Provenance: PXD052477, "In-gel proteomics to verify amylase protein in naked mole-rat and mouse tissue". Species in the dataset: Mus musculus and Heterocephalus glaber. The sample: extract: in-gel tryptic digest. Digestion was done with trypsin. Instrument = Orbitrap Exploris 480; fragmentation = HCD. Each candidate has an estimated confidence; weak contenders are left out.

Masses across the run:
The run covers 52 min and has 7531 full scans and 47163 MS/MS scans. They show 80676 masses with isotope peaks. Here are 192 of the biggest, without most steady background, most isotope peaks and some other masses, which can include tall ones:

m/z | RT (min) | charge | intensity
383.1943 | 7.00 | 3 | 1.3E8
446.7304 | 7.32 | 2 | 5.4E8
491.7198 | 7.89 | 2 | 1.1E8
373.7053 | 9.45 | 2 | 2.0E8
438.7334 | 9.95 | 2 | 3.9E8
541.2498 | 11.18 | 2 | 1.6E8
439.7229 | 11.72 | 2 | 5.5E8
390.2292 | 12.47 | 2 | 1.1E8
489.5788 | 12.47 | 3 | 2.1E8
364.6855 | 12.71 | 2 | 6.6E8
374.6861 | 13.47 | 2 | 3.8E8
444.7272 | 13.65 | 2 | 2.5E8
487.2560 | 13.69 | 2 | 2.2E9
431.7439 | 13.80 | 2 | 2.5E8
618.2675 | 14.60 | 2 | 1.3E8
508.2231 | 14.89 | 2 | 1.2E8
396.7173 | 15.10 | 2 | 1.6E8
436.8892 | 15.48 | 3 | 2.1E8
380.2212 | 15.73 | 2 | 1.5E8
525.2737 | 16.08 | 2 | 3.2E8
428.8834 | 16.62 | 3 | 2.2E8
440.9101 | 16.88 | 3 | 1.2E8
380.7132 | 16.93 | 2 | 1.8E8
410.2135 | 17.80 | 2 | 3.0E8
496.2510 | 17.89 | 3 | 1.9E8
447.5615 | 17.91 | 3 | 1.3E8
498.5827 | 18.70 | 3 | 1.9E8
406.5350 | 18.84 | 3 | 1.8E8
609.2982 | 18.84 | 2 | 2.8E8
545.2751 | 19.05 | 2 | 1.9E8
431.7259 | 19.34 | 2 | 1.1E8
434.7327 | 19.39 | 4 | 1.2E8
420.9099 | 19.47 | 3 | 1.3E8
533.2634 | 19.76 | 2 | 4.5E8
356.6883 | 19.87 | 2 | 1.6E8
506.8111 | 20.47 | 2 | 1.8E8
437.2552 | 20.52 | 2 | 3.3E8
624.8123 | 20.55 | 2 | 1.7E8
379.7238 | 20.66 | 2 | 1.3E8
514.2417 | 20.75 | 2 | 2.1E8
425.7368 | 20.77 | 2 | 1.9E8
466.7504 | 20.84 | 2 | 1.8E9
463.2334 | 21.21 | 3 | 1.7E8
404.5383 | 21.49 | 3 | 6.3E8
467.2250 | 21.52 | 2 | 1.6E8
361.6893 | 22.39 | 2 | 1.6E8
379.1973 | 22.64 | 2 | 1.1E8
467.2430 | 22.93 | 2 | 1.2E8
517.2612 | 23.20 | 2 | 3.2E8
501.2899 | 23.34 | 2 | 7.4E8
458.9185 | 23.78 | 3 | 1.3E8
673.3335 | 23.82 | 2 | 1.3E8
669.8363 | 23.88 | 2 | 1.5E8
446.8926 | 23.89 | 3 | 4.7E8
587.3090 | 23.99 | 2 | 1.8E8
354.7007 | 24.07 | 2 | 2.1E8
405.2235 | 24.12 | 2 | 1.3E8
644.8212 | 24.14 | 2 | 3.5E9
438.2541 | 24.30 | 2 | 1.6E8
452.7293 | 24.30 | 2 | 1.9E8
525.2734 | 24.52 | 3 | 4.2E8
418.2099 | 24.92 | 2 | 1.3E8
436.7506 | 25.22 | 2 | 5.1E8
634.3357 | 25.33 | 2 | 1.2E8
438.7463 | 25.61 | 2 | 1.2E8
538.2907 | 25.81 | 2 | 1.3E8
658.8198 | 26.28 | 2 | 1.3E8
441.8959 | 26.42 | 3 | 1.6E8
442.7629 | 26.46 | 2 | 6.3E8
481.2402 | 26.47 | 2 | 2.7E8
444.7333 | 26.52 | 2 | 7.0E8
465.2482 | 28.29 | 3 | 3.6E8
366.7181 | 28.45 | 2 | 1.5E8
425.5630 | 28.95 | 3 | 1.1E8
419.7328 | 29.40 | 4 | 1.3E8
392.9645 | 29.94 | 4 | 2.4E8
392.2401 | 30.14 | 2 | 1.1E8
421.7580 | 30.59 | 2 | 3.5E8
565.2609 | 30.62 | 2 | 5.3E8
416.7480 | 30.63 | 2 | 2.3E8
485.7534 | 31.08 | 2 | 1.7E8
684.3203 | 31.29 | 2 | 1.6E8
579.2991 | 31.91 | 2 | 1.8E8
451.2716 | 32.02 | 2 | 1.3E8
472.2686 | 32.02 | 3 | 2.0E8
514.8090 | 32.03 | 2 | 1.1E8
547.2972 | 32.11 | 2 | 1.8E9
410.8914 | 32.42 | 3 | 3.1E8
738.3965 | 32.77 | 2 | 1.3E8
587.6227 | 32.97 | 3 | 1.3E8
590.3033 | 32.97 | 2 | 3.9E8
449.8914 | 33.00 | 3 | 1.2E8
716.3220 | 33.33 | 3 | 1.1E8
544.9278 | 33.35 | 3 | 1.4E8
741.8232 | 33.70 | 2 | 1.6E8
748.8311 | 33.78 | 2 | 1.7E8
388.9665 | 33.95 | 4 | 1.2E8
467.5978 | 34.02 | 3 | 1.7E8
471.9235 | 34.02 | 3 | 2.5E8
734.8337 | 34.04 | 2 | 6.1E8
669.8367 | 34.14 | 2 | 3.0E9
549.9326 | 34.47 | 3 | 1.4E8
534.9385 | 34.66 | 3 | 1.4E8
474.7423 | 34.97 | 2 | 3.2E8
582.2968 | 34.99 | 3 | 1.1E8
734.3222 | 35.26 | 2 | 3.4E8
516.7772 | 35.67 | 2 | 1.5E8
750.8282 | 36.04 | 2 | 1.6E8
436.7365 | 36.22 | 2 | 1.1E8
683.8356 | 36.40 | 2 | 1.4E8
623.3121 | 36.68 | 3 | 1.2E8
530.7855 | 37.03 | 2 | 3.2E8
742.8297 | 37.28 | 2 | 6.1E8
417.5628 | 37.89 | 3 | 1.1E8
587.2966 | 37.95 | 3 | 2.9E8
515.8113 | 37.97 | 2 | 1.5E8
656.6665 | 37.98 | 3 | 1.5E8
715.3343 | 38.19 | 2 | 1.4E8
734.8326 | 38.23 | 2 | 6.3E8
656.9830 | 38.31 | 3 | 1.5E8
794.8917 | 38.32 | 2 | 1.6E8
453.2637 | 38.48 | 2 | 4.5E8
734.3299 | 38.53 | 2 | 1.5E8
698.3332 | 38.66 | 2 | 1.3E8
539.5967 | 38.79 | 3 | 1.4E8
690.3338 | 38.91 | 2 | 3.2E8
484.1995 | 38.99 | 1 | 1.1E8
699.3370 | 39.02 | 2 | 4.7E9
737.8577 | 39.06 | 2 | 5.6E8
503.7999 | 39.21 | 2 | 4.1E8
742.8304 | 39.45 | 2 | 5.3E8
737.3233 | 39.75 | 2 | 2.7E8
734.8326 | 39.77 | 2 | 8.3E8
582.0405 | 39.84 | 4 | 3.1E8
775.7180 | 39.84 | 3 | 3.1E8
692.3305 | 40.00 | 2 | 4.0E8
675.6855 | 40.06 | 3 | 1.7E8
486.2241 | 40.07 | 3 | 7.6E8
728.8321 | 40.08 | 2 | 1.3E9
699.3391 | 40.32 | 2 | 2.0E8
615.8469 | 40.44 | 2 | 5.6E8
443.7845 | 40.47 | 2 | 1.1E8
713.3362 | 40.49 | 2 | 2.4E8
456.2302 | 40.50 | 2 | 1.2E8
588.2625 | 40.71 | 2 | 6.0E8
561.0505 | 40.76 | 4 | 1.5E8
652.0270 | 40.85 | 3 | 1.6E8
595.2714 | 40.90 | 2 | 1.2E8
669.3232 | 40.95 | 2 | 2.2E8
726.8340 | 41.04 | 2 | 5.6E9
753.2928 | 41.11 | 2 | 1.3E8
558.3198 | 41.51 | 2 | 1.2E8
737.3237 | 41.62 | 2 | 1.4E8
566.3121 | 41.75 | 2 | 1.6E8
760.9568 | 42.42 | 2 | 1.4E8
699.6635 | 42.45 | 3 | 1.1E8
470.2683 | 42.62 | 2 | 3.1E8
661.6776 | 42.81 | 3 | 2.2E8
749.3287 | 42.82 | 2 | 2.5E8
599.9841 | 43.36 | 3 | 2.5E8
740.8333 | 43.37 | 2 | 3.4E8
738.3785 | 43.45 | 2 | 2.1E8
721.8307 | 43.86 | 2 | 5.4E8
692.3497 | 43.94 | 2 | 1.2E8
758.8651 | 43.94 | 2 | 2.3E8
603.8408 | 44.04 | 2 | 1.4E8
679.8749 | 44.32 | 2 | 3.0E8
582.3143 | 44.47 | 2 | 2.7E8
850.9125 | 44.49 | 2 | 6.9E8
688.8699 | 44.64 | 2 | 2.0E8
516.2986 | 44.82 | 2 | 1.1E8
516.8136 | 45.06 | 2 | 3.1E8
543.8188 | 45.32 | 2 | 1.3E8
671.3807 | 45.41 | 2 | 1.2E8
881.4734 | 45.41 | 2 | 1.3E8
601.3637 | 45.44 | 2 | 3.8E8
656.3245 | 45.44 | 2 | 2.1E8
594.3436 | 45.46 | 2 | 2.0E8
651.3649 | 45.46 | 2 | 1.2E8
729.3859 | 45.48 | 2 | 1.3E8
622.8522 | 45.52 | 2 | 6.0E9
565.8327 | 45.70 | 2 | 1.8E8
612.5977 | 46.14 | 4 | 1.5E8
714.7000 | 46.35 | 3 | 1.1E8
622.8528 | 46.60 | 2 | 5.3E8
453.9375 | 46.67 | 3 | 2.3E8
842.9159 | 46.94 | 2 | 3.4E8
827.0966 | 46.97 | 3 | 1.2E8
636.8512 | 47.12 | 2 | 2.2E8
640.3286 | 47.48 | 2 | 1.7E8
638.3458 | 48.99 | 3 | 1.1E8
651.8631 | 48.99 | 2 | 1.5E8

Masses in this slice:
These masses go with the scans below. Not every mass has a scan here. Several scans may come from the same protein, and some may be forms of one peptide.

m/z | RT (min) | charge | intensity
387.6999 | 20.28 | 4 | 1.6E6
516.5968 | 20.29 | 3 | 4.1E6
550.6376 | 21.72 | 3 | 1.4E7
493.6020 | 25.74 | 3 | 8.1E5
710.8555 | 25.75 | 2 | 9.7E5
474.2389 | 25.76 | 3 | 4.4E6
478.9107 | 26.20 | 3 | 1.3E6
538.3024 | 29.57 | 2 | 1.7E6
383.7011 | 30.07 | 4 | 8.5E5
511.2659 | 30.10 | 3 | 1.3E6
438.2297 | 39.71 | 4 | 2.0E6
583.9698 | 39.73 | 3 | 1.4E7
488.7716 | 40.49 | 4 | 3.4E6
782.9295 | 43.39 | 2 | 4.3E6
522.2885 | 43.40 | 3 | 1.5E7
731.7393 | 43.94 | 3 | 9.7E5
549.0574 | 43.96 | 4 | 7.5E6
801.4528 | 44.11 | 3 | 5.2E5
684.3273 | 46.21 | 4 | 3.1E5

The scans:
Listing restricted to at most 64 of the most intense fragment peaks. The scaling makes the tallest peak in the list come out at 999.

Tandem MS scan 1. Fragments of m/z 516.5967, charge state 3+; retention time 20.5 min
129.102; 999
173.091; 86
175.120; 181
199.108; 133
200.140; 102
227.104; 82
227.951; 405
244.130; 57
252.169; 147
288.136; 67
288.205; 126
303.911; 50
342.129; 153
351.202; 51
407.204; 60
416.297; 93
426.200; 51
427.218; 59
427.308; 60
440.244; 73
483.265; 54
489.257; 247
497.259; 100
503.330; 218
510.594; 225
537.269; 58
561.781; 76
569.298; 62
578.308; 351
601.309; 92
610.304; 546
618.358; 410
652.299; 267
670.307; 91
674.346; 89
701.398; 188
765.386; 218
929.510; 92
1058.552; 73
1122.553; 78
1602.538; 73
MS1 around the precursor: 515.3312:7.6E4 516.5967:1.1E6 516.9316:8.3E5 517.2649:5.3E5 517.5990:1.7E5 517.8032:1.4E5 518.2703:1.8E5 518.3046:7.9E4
Matched peaks: 610.304: y10²⁺, 618.358: y5, 578.308: y10-CH4SO²⁺, 652.299: b6-H2O, 510.594: parent-H2O³⁺, 765.386: y6, 503.330: y4, 701.398: y6-CH4SO, 175.120: y1, 342.129: int(PED), 252.169: y4²⁺, 199.108: int(PE-CO), 288.205: y2, 200.140: y3-NH3²⁺, 497.259: y8²⁺, 416.297: y3, 929.510: y8-CH4SO, 601.309: y10-H2O²⁺, 670.307: b6, 674.346: y11²⁺, 173.091: a2, 227.104: int(PE), 1122.553: y9, 561.781: y9²⁺, 1058.552: y9-CH4SO, 407.204: y10³⁺, 537.269: b5-H2O
Match: EAKPEDLM[Oxidation]DSKLR
Estimated probability: 0.98

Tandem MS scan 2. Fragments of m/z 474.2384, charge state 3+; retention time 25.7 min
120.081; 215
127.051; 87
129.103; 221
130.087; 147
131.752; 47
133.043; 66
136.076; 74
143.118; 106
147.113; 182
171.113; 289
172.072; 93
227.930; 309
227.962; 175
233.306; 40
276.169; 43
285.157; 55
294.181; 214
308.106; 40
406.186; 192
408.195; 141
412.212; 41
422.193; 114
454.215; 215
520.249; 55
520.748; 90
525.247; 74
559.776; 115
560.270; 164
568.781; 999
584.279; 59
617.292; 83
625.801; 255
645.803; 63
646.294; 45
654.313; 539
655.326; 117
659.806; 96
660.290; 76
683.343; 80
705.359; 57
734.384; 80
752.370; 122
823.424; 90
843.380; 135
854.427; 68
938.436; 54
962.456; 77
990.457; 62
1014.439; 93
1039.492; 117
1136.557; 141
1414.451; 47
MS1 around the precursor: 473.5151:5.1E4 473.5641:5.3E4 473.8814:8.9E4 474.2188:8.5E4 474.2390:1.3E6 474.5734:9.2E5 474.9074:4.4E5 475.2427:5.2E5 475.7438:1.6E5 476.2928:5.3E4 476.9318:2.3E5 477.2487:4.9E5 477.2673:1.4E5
Matched peaks: 568.781: y9²⁺, 654.313: y11²⁺, 171.113: b2, 625.801: y10²⁺, 129.103: y1-H2O, 120.081: Imm-F, 454.215: y3, 294.181: y2, 147.113: y1, 560.270: y9-NH3²⁺, 130.087: y1-NH3, 1136.557: y9, 1039.492: y8, 559.776: y9-H2O²⁺, 143.118: a2, 172.072: int(GN), 823.424: y6, 617.292: y10-NH3²⁺, 683.343: int(PTDRNV), 133.043: Imm-C(cam), 645.803: y11-NH3²⁺, 584.279: int(PTDRN), 520.249: y8²⁺, 285.157: b3, 938.436: y7, 276.169: y2-H2O, 412.212: y6²⁺, 308.106: int(C[Carbamidomethyl]F)
Match: LGNPTDRNVC[Carbamidomethyl]FK
Estimated probability: 0.99

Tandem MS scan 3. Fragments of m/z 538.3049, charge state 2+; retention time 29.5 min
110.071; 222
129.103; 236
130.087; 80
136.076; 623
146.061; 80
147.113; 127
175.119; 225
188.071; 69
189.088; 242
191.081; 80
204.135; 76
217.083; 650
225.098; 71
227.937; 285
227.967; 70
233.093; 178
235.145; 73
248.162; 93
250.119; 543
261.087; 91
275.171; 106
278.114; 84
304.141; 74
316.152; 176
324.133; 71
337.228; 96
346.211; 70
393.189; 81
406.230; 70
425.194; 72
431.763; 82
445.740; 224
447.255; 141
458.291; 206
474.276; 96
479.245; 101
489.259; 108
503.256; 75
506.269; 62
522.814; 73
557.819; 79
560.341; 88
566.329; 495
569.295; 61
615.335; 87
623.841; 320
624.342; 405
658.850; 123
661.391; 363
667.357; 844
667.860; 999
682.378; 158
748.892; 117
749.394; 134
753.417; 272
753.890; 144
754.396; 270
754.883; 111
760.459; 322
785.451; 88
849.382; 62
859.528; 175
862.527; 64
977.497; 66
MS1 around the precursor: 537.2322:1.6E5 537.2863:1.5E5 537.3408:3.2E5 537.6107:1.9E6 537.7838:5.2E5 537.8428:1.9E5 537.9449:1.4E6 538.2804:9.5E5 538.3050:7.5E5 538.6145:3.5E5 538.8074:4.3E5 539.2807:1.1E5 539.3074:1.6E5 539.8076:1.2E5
Matched peaks: 217.083: b2, 661.391: y7, 760.459: y8, 189.088: a2, 129.103: y1-H2O, 316.152: b3, 859.528: y9, 447.255: y5, 147.113: y1, 275.171: y3, 560.341: y6, 130.087: y1-NH3, 204.135: y2, 346.211: y4
Match: SEVVTLTAAGK
Estimated probability: 0.99

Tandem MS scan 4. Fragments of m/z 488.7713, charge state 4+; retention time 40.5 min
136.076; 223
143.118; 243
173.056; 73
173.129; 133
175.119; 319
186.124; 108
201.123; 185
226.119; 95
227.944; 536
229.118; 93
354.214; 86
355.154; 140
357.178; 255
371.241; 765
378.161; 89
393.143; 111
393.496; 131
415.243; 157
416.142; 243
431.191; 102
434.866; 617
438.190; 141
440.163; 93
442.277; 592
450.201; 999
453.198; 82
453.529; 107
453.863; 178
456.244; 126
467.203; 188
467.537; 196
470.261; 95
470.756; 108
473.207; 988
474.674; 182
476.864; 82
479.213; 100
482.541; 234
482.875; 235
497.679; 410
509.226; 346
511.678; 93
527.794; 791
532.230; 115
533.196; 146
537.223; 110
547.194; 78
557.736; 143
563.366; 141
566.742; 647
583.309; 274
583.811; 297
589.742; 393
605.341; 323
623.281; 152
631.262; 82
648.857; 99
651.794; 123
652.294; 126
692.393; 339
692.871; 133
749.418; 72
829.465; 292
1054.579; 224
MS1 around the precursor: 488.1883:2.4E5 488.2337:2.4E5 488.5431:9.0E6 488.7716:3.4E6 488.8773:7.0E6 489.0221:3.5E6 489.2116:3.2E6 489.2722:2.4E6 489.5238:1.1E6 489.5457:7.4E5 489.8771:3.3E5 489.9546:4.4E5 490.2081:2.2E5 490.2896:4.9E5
Matched peaks: 527.794: y8²⁺, 175.119: y1, 583.811: y9-H2O²⁺ isotope, 829.465: y6, 583.309: y9-H2O²⁺, 357.178: b3, 1054.579: y8, 201.123: a2, 563.366: y4, 456.244: b4, 470.756: y7-NH3²⁺, 648.857: y10²⁺, 470.261: y7-H2O²⁺, 229.118: b2
Match: VEQVLSLEPQHELKFR
Estimated probability: 0.99

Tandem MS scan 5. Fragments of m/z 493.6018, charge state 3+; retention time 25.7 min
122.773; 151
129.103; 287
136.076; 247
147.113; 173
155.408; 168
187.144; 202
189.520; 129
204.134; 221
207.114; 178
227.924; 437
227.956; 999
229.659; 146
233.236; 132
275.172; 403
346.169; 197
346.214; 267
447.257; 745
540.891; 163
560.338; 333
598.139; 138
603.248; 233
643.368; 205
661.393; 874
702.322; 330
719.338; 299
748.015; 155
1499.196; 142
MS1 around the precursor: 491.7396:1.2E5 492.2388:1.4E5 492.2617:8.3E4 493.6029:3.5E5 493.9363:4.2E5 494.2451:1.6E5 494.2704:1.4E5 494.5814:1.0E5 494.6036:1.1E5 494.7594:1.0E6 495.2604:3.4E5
Against scan 3, the neutral mass is about 403.19 Da heavier. The peaks in common include scan 3's y1, y2, y3, y4, y5, y6 and y7. Shifted by that mass: scan 3's b3 to 719.338 (b6 here).
Matched peaks: 661.393: y7, 447.257: y5, 275.172: y3, 560.338: y6, 702.322: b6-NH3, 719.338: b6, 129.103: y1-H2O, 346.214: y4, 603.248: b5-NH3, 204.134: y2, 643.368: y7-H2O, 147.113: y1
Match: QM[Oxidation]KSEVVTLTAAGK
Estimated probability: 0.99

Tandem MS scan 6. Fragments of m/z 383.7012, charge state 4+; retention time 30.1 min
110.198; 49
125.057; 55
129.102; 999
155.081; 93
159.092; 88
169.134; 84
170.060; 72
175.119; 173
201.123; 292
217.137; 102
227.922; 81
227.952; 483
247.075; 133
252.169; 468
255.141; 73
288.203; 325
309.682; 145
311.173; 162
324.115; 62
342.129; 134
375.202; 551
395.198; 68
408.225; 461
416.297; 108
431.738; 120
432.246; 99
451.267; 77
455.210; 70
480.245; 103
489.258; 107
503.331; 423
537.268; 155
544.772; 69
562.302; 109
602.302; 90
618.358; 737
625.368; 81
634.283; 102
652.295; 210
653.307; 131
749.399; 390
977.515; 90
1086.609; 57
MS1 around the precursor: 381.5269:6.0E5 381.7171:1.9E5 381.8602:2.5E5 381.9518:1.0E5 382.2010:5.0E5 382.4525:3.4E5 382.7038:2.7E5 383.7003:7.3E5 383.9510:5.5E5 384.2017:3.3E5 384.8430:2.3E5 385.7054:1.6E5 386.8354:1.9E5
Compared with scan 1, the neutral mass is about 15.99 Da lighter. The peaks in common include that scan's y1, y2, y3, y4, y4²⁺ and y5. Moved by the same mass, divided by the ion's charge: scan 1's y6 to 749.399, y8²⁺ to 489.258, y10²⁺ to 602.302.
Matched peaks: 618.358: y5, 375.202: y6²⁺, 252.169: y4²⁺, 408.225: b4-H2O, 503.331: y4, 749.399: y6, 288.203: y2, 652.295: b6-H2O, 175.119: y1, 311.173: b3-H2O, 537.268: b5-H2O, 309.682: y5²⁺, 342.129: int(PED), 247.075: int(MD), 416.297: y3, 489.258: y8²⁺, 602.302: y10²⁺, 977.515: y8, 544.772: y9-H2O²⁺
Match: EAKPEDLMDSKLR
Estimated probability: 0.98

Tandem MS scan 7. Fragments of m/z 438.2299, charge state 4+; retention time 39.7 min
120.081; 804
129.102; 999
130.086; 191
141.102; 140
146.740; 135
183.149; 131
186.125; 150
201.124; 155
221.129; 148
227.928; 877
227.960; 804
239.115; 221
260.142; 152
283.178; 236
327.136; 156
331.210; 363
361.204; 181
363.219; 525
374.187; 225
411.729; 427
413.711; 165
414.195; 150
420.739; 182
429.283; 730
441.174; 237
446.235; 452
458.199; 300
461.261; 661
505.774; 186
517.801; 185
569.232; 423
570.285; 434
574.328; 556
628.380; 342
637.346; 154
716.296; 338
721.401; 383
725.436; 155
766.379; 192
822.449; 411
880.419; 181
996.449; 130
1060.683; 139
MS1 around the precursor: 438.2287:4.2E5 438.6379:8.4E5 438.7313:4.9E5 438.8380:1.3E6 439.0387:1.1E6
Matched peaks: 120.081: Imm-F, 461.261: y8²⁺, 574.328: y5, 446.235: y4, 411.729: y7²⁺, 569.232: b5, 822.449: y7, 721.401: y6, 331.210: y3, 716.296: b6, 441.174: b4, 239.115: b2, 517.801: y9²⁺, 361.204: y6²⁺, 201.124: int(VT)
Match: THSDQFLVTFKDVGR
Estimated probability: 0.99

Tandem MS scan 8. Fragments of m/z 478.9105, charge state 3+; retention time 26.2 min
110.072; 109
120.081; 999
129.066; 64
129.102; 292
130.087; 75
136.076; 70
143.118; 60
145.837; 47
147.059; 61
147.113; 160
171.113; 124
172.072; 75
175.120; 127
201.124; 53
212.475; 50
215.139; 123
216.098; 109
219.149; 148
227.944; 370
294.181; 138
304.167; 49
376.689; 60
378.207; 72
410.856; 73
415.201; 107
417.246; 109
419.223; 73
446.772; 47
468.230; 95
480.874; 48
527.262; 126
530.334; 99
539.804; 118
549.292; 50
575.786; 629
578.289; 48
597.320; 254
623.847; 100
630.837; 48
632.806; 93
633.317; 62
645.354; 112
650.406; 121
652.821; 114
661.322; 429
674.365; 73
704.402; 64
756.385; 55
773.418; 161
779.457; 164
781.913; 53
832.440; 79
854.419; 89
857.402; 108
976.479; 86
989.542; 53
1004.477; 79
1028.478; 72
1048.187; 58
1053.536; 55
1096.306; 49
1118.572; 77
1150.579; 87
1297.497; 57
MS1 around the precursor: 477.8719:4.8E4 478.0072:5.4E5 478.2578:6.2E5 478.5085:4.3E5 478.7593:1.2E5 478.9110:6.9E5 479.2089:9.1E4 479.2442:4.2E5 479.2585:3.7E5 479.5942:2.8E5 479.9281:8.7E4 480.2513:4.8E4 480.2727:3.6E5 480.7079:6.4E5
Against scan 2, this peptide measures about 14.02 Da heavier. The peaks in common include that scan's b2, y1 and y2. Moved by the same mass, divided by the ion's charge: that scan's y3 to 468.230, y6²⁺ to 419.223, y8²⁺ to 527.262, y9 to 1150.579, y9²⁺ to 575.786.
Matched peaks: 120.081: Imm-F, 575.786: y9²⁺, 661.322: y11²⁺, 129.102: y1-H2O, 147.113: y1, 294.181: y2, 527.262: y8²⁺, 171.113: b2, 468.230: y3, 632.806: y10²⁺, 1150.579: y9, 130.087: y1-NH3, 419.223: y6²⁺, 143.118: a2
Match: LGNPTDRNVC[Propionamide]FK
Estimated probability: 0.75
Competing matches: something else (0.25)

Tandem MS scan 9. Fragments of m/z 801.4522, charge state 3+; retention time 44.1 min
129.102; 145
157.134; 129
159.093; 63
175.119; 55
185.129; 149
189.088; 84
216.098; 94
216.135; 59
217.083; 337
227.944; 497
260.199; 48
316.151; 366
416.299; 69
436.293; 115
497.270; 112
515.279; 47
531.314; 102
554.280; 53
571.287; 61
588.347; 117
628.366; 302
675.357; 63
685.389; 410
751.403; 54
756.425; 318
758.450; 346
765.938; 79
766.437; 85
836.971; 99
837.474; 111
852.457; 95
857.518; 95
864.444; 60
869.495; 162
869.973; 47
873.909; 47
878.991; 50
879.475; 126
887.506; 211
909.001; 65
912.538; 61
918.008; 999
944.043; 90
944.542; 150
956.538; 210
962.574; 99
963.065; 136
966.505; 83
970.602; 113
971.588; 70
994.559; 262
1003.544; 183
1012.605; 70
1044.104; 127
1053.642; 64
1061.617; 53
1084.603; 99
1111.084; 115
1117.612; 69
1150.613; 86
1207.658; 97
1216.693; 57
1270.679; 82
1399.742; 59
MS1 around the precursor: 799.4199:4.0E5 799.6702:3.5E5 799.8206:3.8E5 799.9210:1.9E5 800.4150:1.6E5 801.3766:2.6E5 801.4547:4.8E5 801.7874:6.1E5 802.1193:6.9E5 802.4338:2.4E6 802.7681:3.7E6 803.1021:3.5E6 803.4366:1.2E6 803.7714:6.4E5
Matched peaks: 316.151: b3, 758.450: y7, 217.083: b2, 994.559: y19²⁺, 887.506: y17²⁺, 944.542: y18²⁺ isotope, 1044.104: y20²⁺, 588.347: y5, 970.602: y9, 837.474: y16²⁺ isotope, 531.314: y4, 836.971: y16²⁺, 857.518: y8, 944.043: y18²⁺, 766.437: y14²⁺ isotope, 189.088: a2, 765.938: y14²⁺, 416.299: y3, 1053.642: y10-CH4SO, 1216.693: y11, 175.119: y1, 878.991: y17-NH3²⁺
Match: SEVVTLTAAGKEVM[Oxidation]LVGIGDKIR
Estimated probability: 0.99
Further peaks fit a co-eluting peptide: LASQGNPPLKEWQSLAGPPSSKL/3 at m/z 802.43, with 185.129: b2, 260.199: y2, 571.287: b6, 628.366: y6, 685.389: y7, 756.425: y8, 956.538: y10, 1084.603: y11, 1270.679: y12

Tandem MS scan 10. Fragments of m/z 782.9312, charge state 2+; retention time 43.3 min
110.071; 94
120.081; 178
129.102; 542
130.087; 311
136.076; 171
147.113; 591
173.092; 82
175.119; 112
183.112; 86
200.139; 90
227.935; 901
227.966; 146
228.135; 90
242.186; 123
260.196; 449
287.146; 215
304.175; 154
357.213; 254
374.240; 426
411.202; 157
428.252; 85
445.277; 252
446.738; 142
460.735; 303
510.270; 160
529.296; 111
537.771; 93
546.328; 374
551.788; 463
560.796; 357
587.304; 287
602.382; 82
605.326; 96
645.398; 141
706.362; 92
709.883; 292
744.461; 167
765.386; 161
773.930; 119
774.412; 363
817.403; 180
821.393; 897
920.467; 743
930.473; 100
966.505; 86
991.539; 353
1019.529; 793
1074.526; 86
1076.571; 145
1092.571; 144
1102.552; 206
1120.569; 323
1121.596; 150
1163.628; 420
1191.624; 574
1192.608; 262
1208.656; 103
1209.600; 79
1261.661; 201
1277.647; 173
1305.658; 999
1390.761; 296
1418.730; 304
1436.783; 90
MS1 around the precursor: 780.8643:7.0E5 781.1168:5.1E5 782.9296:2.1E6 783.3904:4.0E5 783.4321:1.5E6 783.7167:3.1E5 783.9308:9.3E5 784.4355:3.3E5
Matched peaks: 1305.658: b12, 821.393: b7, 1019.529: b9, 920.467: b8, 147.113: y1, 1191.624: b11, 129.102: y1-H2O, 551.788: b10-H2O²⁺, 260.196: y2, 374.240: y3, 1163.628: a11, 546.328: y5, 774.412: parent-NH3²⁺, 560.796: b10²⁺, 991.539: a9, 1120.569: b10, 130.087: y1-NH3, 1418.730: b13, 460.735: b8²⁺, 709.883: b13²⁺, 587.304: b5-H2O, 357.213: y3-NH3, 445.277: y4, 287.146: b2-NH3, 1102.552: b10-H2O, 1261.661: y12, 120.081: Imm-F, 744.461: y7, 510.270: b9²⁺, 411.202: b7²⁺, 304.175: b2, 645.398: y6, 242.186: y2-H2O, 773.930: parent-H2O²⁺, 529.296: y5-NH3, 605.326: b5, 706.362: b6, 228.135: int(NL), 200.139: int(NL-CO), 428.252: y4-NH3, 173.092: int(TA)
Match: FRGPFTDVVTANLK
Estimated probability: 0.99

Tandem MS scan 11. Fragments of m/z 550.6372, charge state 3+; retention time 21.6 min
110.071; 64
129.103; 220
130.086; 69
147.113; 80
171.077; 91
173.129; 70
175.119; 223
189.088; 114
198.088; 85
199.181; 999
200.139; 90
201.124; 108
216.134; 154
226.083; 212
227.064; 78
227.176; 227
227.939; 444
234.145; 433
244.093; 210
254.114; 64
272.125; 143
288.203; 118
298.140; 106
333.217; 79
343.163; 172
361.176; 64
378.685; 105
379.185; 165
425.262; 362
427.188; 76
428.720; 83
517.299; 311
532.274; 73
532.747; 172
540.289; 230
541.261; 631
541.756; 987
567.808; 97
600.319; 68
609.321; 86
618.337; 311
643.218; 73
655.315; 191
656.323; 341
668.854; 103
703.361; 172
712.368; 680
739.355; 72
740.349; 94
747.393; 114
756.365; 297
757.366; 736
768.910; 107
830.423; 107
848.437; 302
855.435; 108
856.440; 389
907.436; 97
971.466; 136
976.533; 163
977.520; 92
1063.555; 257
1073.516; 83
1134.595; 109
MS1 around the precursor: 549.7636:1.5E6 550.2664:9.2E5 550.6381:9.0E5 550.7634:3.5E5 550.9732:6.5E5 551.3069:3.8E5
Matched peaks: 199.181: a2, 712.368: y14²⁺, 234.145: y2, 517.299: y5, 848.437: y8, 1063.555: y10, 227.176: b2, 129.103: y1-H2O, 703.361: y14-H2O²⁺, 976.533: y9, 216.134: y2-H2O, 747.393: y7, 1134.595: y11, 768.910: y15²⁺, 830.423: y8-H2O, 668.854: y13²⁺, 567.808: y11²⁺, 609.321: y12-H2O²⁺, 147.113: y1, 333.217: y3, 130.086: y1-NH3
Match: IISTTASKTETPSVSK
Estimated probability: 0.99

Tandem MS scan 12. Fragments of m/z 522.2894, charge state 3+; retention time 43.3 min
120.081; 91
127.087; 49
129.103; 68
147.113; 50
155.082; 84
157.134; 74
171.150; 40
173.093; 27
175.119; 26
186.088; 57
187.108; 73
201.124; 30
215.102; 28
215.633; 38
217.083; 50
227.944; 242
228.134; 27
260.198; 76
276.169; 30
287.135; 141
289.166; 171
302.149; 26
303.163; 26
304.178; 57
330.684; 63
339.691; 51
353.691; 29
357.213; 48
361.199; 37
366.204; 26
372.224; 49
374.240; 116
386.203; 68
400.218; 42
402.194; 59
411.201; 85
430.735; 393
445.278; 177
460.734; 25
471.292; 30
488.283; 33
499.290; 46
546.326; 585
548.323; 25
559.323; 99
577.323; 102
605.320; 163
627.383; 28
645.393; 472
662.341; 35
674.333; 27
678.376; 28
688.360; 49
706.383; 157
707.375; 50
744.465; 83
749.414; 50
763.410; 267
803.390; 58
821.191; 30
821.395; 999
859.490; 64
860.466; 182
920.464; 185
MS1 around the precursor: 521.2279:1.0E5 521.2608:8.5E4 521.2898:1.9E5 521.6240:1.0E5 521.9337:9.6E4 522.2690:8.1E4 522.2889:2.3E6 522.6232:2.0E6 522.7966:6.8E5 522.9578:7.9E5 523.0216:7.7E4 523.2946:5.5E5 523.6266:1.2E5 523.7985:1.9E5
The same neutral mass as scan 10, in a different charge state and at about the same time. Recurring here: that scan's b8²⁺, y1, y2, y3, y4, y5, y6 and y7.
Matched peaks: 821.395: b7, 546.326: y5, 645.393: y6, 920.464: b8, 445.278: y4, 605.320: b5, 287.135: int(TAN), 374.240: y3, 577.323: a5, 120.081: Imm-F, 411.201: b7²⁺, 155.082: int(GP), 744.465: y7, 260.198: y2, 187.108: int(DV-CO), 386.203: int(VTAN), 129.103: y1-H2O, 859.490: y8, 402.194: b7-H2O²⁺, 803.390: b7-H2O, 186.088: int(AN), 304.178: b2, 147.113: y1, 217.083: int(TD), 688.360: b6-H2O, 127.087: int(GP-CO), 357.213: y3-NH3, 400.218: int(TANL), 361.199: b3, 201.124: int(VT), 353.691: b6²⁺, 627.383: y6-H2O, 215.102: int(DV), 173.093: int(TA), 228.134: int(NL), 302.149: int(GPF), 303.163: b5²⁺, 460.734: b8²⁺
Match: FRGPFTDVVTANLK
Estimated probability: 0.99

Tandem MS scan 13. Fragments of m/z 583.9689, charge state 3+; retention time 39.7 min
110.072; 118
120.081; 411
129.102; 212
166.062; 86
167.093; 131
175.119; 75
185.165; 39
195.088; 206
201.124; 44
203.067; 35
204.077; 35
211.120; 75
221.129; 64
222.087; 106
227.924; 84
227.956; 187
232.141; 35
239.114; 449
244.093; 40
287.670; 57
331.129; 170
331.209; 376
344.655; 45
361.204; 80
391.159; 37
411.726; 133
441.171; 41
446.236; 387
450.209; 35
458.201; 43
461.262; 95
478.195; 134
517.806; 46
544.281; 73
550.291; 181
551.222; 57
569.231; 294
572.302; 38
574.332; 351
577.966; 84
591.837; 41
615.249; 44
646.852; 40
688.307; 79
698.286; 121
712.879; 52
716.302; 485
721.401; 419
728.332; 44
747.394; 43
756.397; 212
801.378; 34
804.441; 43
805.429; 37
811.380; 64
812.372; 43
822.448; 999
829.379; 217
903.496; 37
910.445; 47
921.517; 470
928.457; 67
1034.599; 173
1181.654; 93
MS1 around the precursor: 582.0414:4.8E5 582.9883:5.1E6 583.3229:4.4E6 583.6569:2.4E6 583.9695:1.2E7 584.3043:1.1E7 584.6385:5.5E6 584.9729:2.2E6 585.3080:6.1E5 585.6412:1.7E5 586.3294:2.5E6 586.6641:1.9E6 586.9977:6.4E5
Same neutral mass as scan 7, in a different charge state and at about the same time. The peaks in common include scan 7's y4, y5, y6, y6²⁺, y7, y7²⁺, y8²⁺ and y9²⁺.
Matched peaks: 822.448: y7, 716.302: b6, 921.517: y8, 239.114: b2, 721.401: y6, 120.081: Imm-F, 446.236: y4, 331.209: y3, 574.332: y5, 569.231: b5, 829.379: b7, 756.397: y13²⁺, 550.291: y14³⁺, 1034.599: y9, 478.195: int(SDQF), 411.726: y7²⁺, 698.286: b6-H2O, 110.072: Imm-H, 461.262: y8²⁺, 577.966: parent-H2O³⁺, 361.204: y6²⁺, 688.307: a6, 211.120: a2, 175.119: y1, 928.457: b8, 811.380: b7-H2O, 287.670: y5²⁺, 551.222: b5-H2O, 712.879: y12²⁺, 910.445: b8-H2O, 517.806: y9²⁺, 201.124: int(VT), 804.441: y7-H2O, 747.394: y13-H2O²⁺, 441.171: b4, 244.093: int(DQ), 646.852: y11-NH3²⁺, 391.159: int(DQF), 903.496: y8-H2O, 805.429: y7-NH3, 203.067: int(SD), 232.141: y2
Match: THSDQFLVTFKDVGR
Estimated probability: 0.99

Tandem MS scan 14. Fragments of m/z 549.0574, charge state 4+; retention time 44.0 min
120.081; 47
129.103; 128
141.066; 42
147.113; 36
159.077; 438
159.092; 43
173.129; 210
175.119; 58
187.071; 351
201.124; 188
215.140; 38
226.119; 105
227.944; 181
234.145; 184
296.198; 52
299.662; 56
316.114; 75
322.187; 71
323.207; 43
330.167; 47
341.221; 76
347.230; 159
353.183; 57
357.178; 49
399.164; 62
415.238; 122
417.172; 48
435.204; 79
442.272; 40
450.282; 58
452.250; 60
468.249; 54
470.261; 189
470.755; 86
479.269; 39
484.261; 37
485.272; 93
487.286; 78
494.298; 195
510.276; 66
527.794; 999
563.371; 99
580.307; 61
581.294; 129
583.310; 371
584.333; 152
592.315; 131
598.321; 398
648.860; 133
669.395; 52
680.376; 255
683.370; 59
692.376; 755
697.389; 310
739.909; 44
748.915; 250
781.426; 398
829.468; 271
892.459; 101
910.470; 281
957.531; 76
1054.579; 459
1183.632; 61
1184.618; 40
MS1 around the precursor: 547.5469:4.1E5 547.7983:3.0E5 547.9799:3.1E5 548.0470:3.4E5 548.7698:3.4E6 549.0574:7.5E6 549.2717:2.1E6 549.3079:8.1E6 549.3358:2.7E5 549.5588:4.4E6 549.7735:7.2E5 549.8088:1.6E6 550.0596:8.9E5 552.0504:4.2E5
Compared with scan 4, the neutral mass is about 241.14 Da heavier. The peaks in common include that scan's y1, y4, y6, y8, y8²⁺ and y10²⁺. Moved by the same mass: scan 4's b2 to 470.261 (b4 here), b3 to 598.321 (b5 here), b4 to 697.389 (b6 here).
Matched peaks: 527.794: y8²⁺, 692.376: y11²⁺, 1054.579: y8, 598.321: b5, 583.310: y9-H2O²⁺, 697.389: b6, 829.468: y6, 748.915: y12²⁺, 173.129: int(LS-CO), 470.261: b4, 201.124: int(LS), 648.860: y10²⁺, 592.315: y9²⁺, 581.294: b5-NH3, 415.238: y6²⁺, 226.119: int(PQ), 563.371: y4, 485.272: int(KVEQ), 470.755: y7-NH3²⁺, 341.221: b3, 957.531: y7, 322.187: y2, 580.307: b5-H2O, 1183.632: y9, 452.250: b4-H2O, 683.370: y11-H2O²⁺, 450.282: y3, 175.119: y1, 299.662: b5²⁺, 468.249: int(LEPQ), 669.395: a6, 357.178: int(VEQ), 330.167: int(SLE), 120.081: Imm-F, 739.909: y12-H2O²⁺, 323.207: b3-H2O, 479.269: y7²⁺
Match: [Acetyl]-AKVEQVLSLEPQHELKFR
Estimated probability: 0.99

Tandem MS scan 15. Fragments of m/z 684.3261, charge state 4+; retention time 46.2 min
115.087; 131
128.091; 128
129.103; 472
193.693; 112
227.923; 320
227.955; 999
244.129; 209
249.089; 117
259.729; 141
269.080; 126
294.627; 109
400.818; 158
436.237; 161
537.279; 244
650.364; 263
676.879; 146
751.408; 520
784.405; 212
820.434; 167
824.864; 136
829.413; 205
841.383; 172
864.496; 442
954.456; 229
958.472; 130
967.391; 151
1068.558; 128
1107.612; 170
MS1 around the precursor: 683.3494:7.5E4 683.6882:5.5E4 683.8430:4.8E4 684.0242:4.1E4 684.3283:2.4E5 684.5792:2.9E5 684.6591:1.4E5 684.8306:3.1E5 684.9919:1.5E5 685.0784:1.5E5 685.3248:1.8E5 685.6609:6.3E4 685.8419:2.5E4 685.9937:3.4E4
Matched peaks: 751.408: y6, 864.496: y7, 650.364: y5, 537.279: y4, 784.405: y13²⁺, 829.413: y22³⁺, 1107.612: y9, 436.237: y3, 1068.558: y19-NH3²⁺, 249.089: b2
Match: M[Oxidation]TAM[Oxidation]DNASKNASEMIDKLTLTFNR
Estimated probability: 0.75
Competing matches: M[Oxidation]TAMDNASKNASEM[Oxidation]IDKLTLTFNR (0.10); something else (0.15)

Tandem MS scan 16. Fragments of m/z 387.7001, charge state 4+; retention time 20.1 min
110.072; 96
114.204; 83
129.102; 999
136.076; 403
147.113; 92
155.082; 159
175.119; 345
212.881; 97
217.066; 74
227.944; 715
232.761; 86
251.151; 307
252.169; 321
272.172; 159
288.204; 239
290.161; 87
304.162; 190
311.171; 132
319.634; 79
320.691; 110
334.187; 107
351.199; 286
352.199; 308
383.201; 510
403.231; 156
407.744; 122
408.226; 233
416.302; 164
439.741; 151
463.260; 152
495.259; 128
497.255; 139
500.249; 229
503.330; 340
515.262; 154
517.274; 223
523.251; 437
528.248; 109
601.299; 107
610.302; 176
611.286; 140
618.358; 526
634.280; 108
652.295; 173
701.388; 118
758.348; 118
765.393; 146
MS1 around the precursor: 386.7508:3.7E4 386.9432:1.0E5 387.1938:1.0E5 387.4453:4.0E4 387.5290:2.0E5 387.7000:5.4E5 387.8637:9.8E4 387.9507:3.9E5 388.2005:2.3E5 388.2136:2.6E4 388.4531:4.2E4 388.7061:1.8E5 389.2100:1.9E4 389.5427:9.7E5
The same neutral mass as scan 1, at another charge and at about the same time. Recurring here: that scan's y2, y3, y4, y4²⁺, y5, y6, y8²⁺ and y10²⁺.
Matched peaks: 618.358: y5, 383.201: y6²⁺, 175.119: y1, 503.330: y4, 252.169: y4²⁺, 351.199: y6-CH4SO²⁺, 288.204: y2, 408.226: b4-H2O, 610.302: y10²⁺, 652.295: b6-H2O, 416.302: y3, 439.741: y7²⁺, 765.393: y6, 497.255: y8²⁺, 311.171: b3-H2O, 407.744: y7-CH4SO²⁺, 601.299: y10-H2O²⁺
Match: EAKPEDLM[Oxidation]DSKLR
Estimated probability: 0.70
Competing matches: EAKPDELM[Oxidation]DSKLR (0.25)

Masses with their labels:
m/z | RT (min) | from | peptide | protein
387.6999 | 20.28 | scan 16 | EAKPEDLM[Oxidation]DSKLR (uncertain) | VAPB, if the peptide is right
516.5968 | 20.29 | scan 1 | EAKPEDLM[Oxidation]DSKLR | VAPB
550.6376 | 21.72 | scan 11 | IISTTASKTETPSVSK | VAPB
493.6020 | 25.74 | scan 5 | QM[Oxidation]KSEVVTLTAAGK | ATP synthase subunit gamma (G5AXV6)
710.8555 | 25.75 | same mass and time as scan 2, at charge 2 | LGNPTDRNVC[Carbamidomethyl]FK | VAPB
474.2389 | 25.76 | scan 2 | LGNPTDRNVC[Carbamidomethyl]FK | VAPB
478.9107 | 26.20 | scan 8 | LGNPTDRNVC[Propionamide]FK (uncertain) | VAPB, if the peptide is right
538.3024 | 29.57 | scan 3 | SEVVTLTAAGK | ATP synthase subunit gamma (G5AXV6)
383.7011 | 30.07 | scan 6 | EAKPEDLMDSKLR | VAPB
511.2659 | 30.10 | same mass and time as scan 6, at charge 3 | EAKPEDLMDSKLR | VAPB
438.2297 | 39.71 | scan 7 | THSDQFLVTFKDVGR | ATP synthase subunit gamma (G5AXV6)
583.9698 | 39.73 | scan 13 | THSDQFLVTFKDVGR | ATP synthase subunit gamma (G5AXV6)
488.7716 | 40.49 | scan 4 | VEQVLSLEPQHELKFR | VAPB
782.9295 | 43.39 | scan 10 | FRGPFTDVVTANLK | VAPB
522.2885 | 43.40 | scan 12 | FRGPFTDVVTANLK | VAPB
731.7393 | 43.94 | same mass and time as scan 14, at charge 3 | [Acetyl]-AKVEQVLSLEPQHELKFR | VAPB
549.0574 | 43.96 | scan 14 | [Acetyl]-AKVEQVLSLEPQHELKFR | VAPB
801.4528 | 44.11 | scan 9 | SEVVTLTAAGKEVM[Oxidation]LVGIGDKIR | ATP synthase subunit gamma (G5AXV6)
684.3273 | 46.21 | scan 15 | M[Oxidation]TAM[Oxidation]DNASKNASEMIDKLTLTFNR (site uncertain) | ATP synthase subunit gamma (G5AXV6)

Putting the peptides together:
- Scans 1, 2, 4, 6, 10, 11, 12 and 14: 6 peptides of Vesicle-associated membrane protein-associated protein B (VAPB, G5AUM1, Heterocephalus glaber). These scans cover residues 2-43, 108-120 and 140-155 of its 243 residues. Scans 8 and 16 may belong here too.
- Scans 3, 5, 7, 9, 13 and 15: 5 peptides of ATP synthase subunit gamma (GW7_14036, G5AXV6, Heterocephalus glaber). These scans cover residues 113-138, 144-158 and 260-283 of its 303 residues.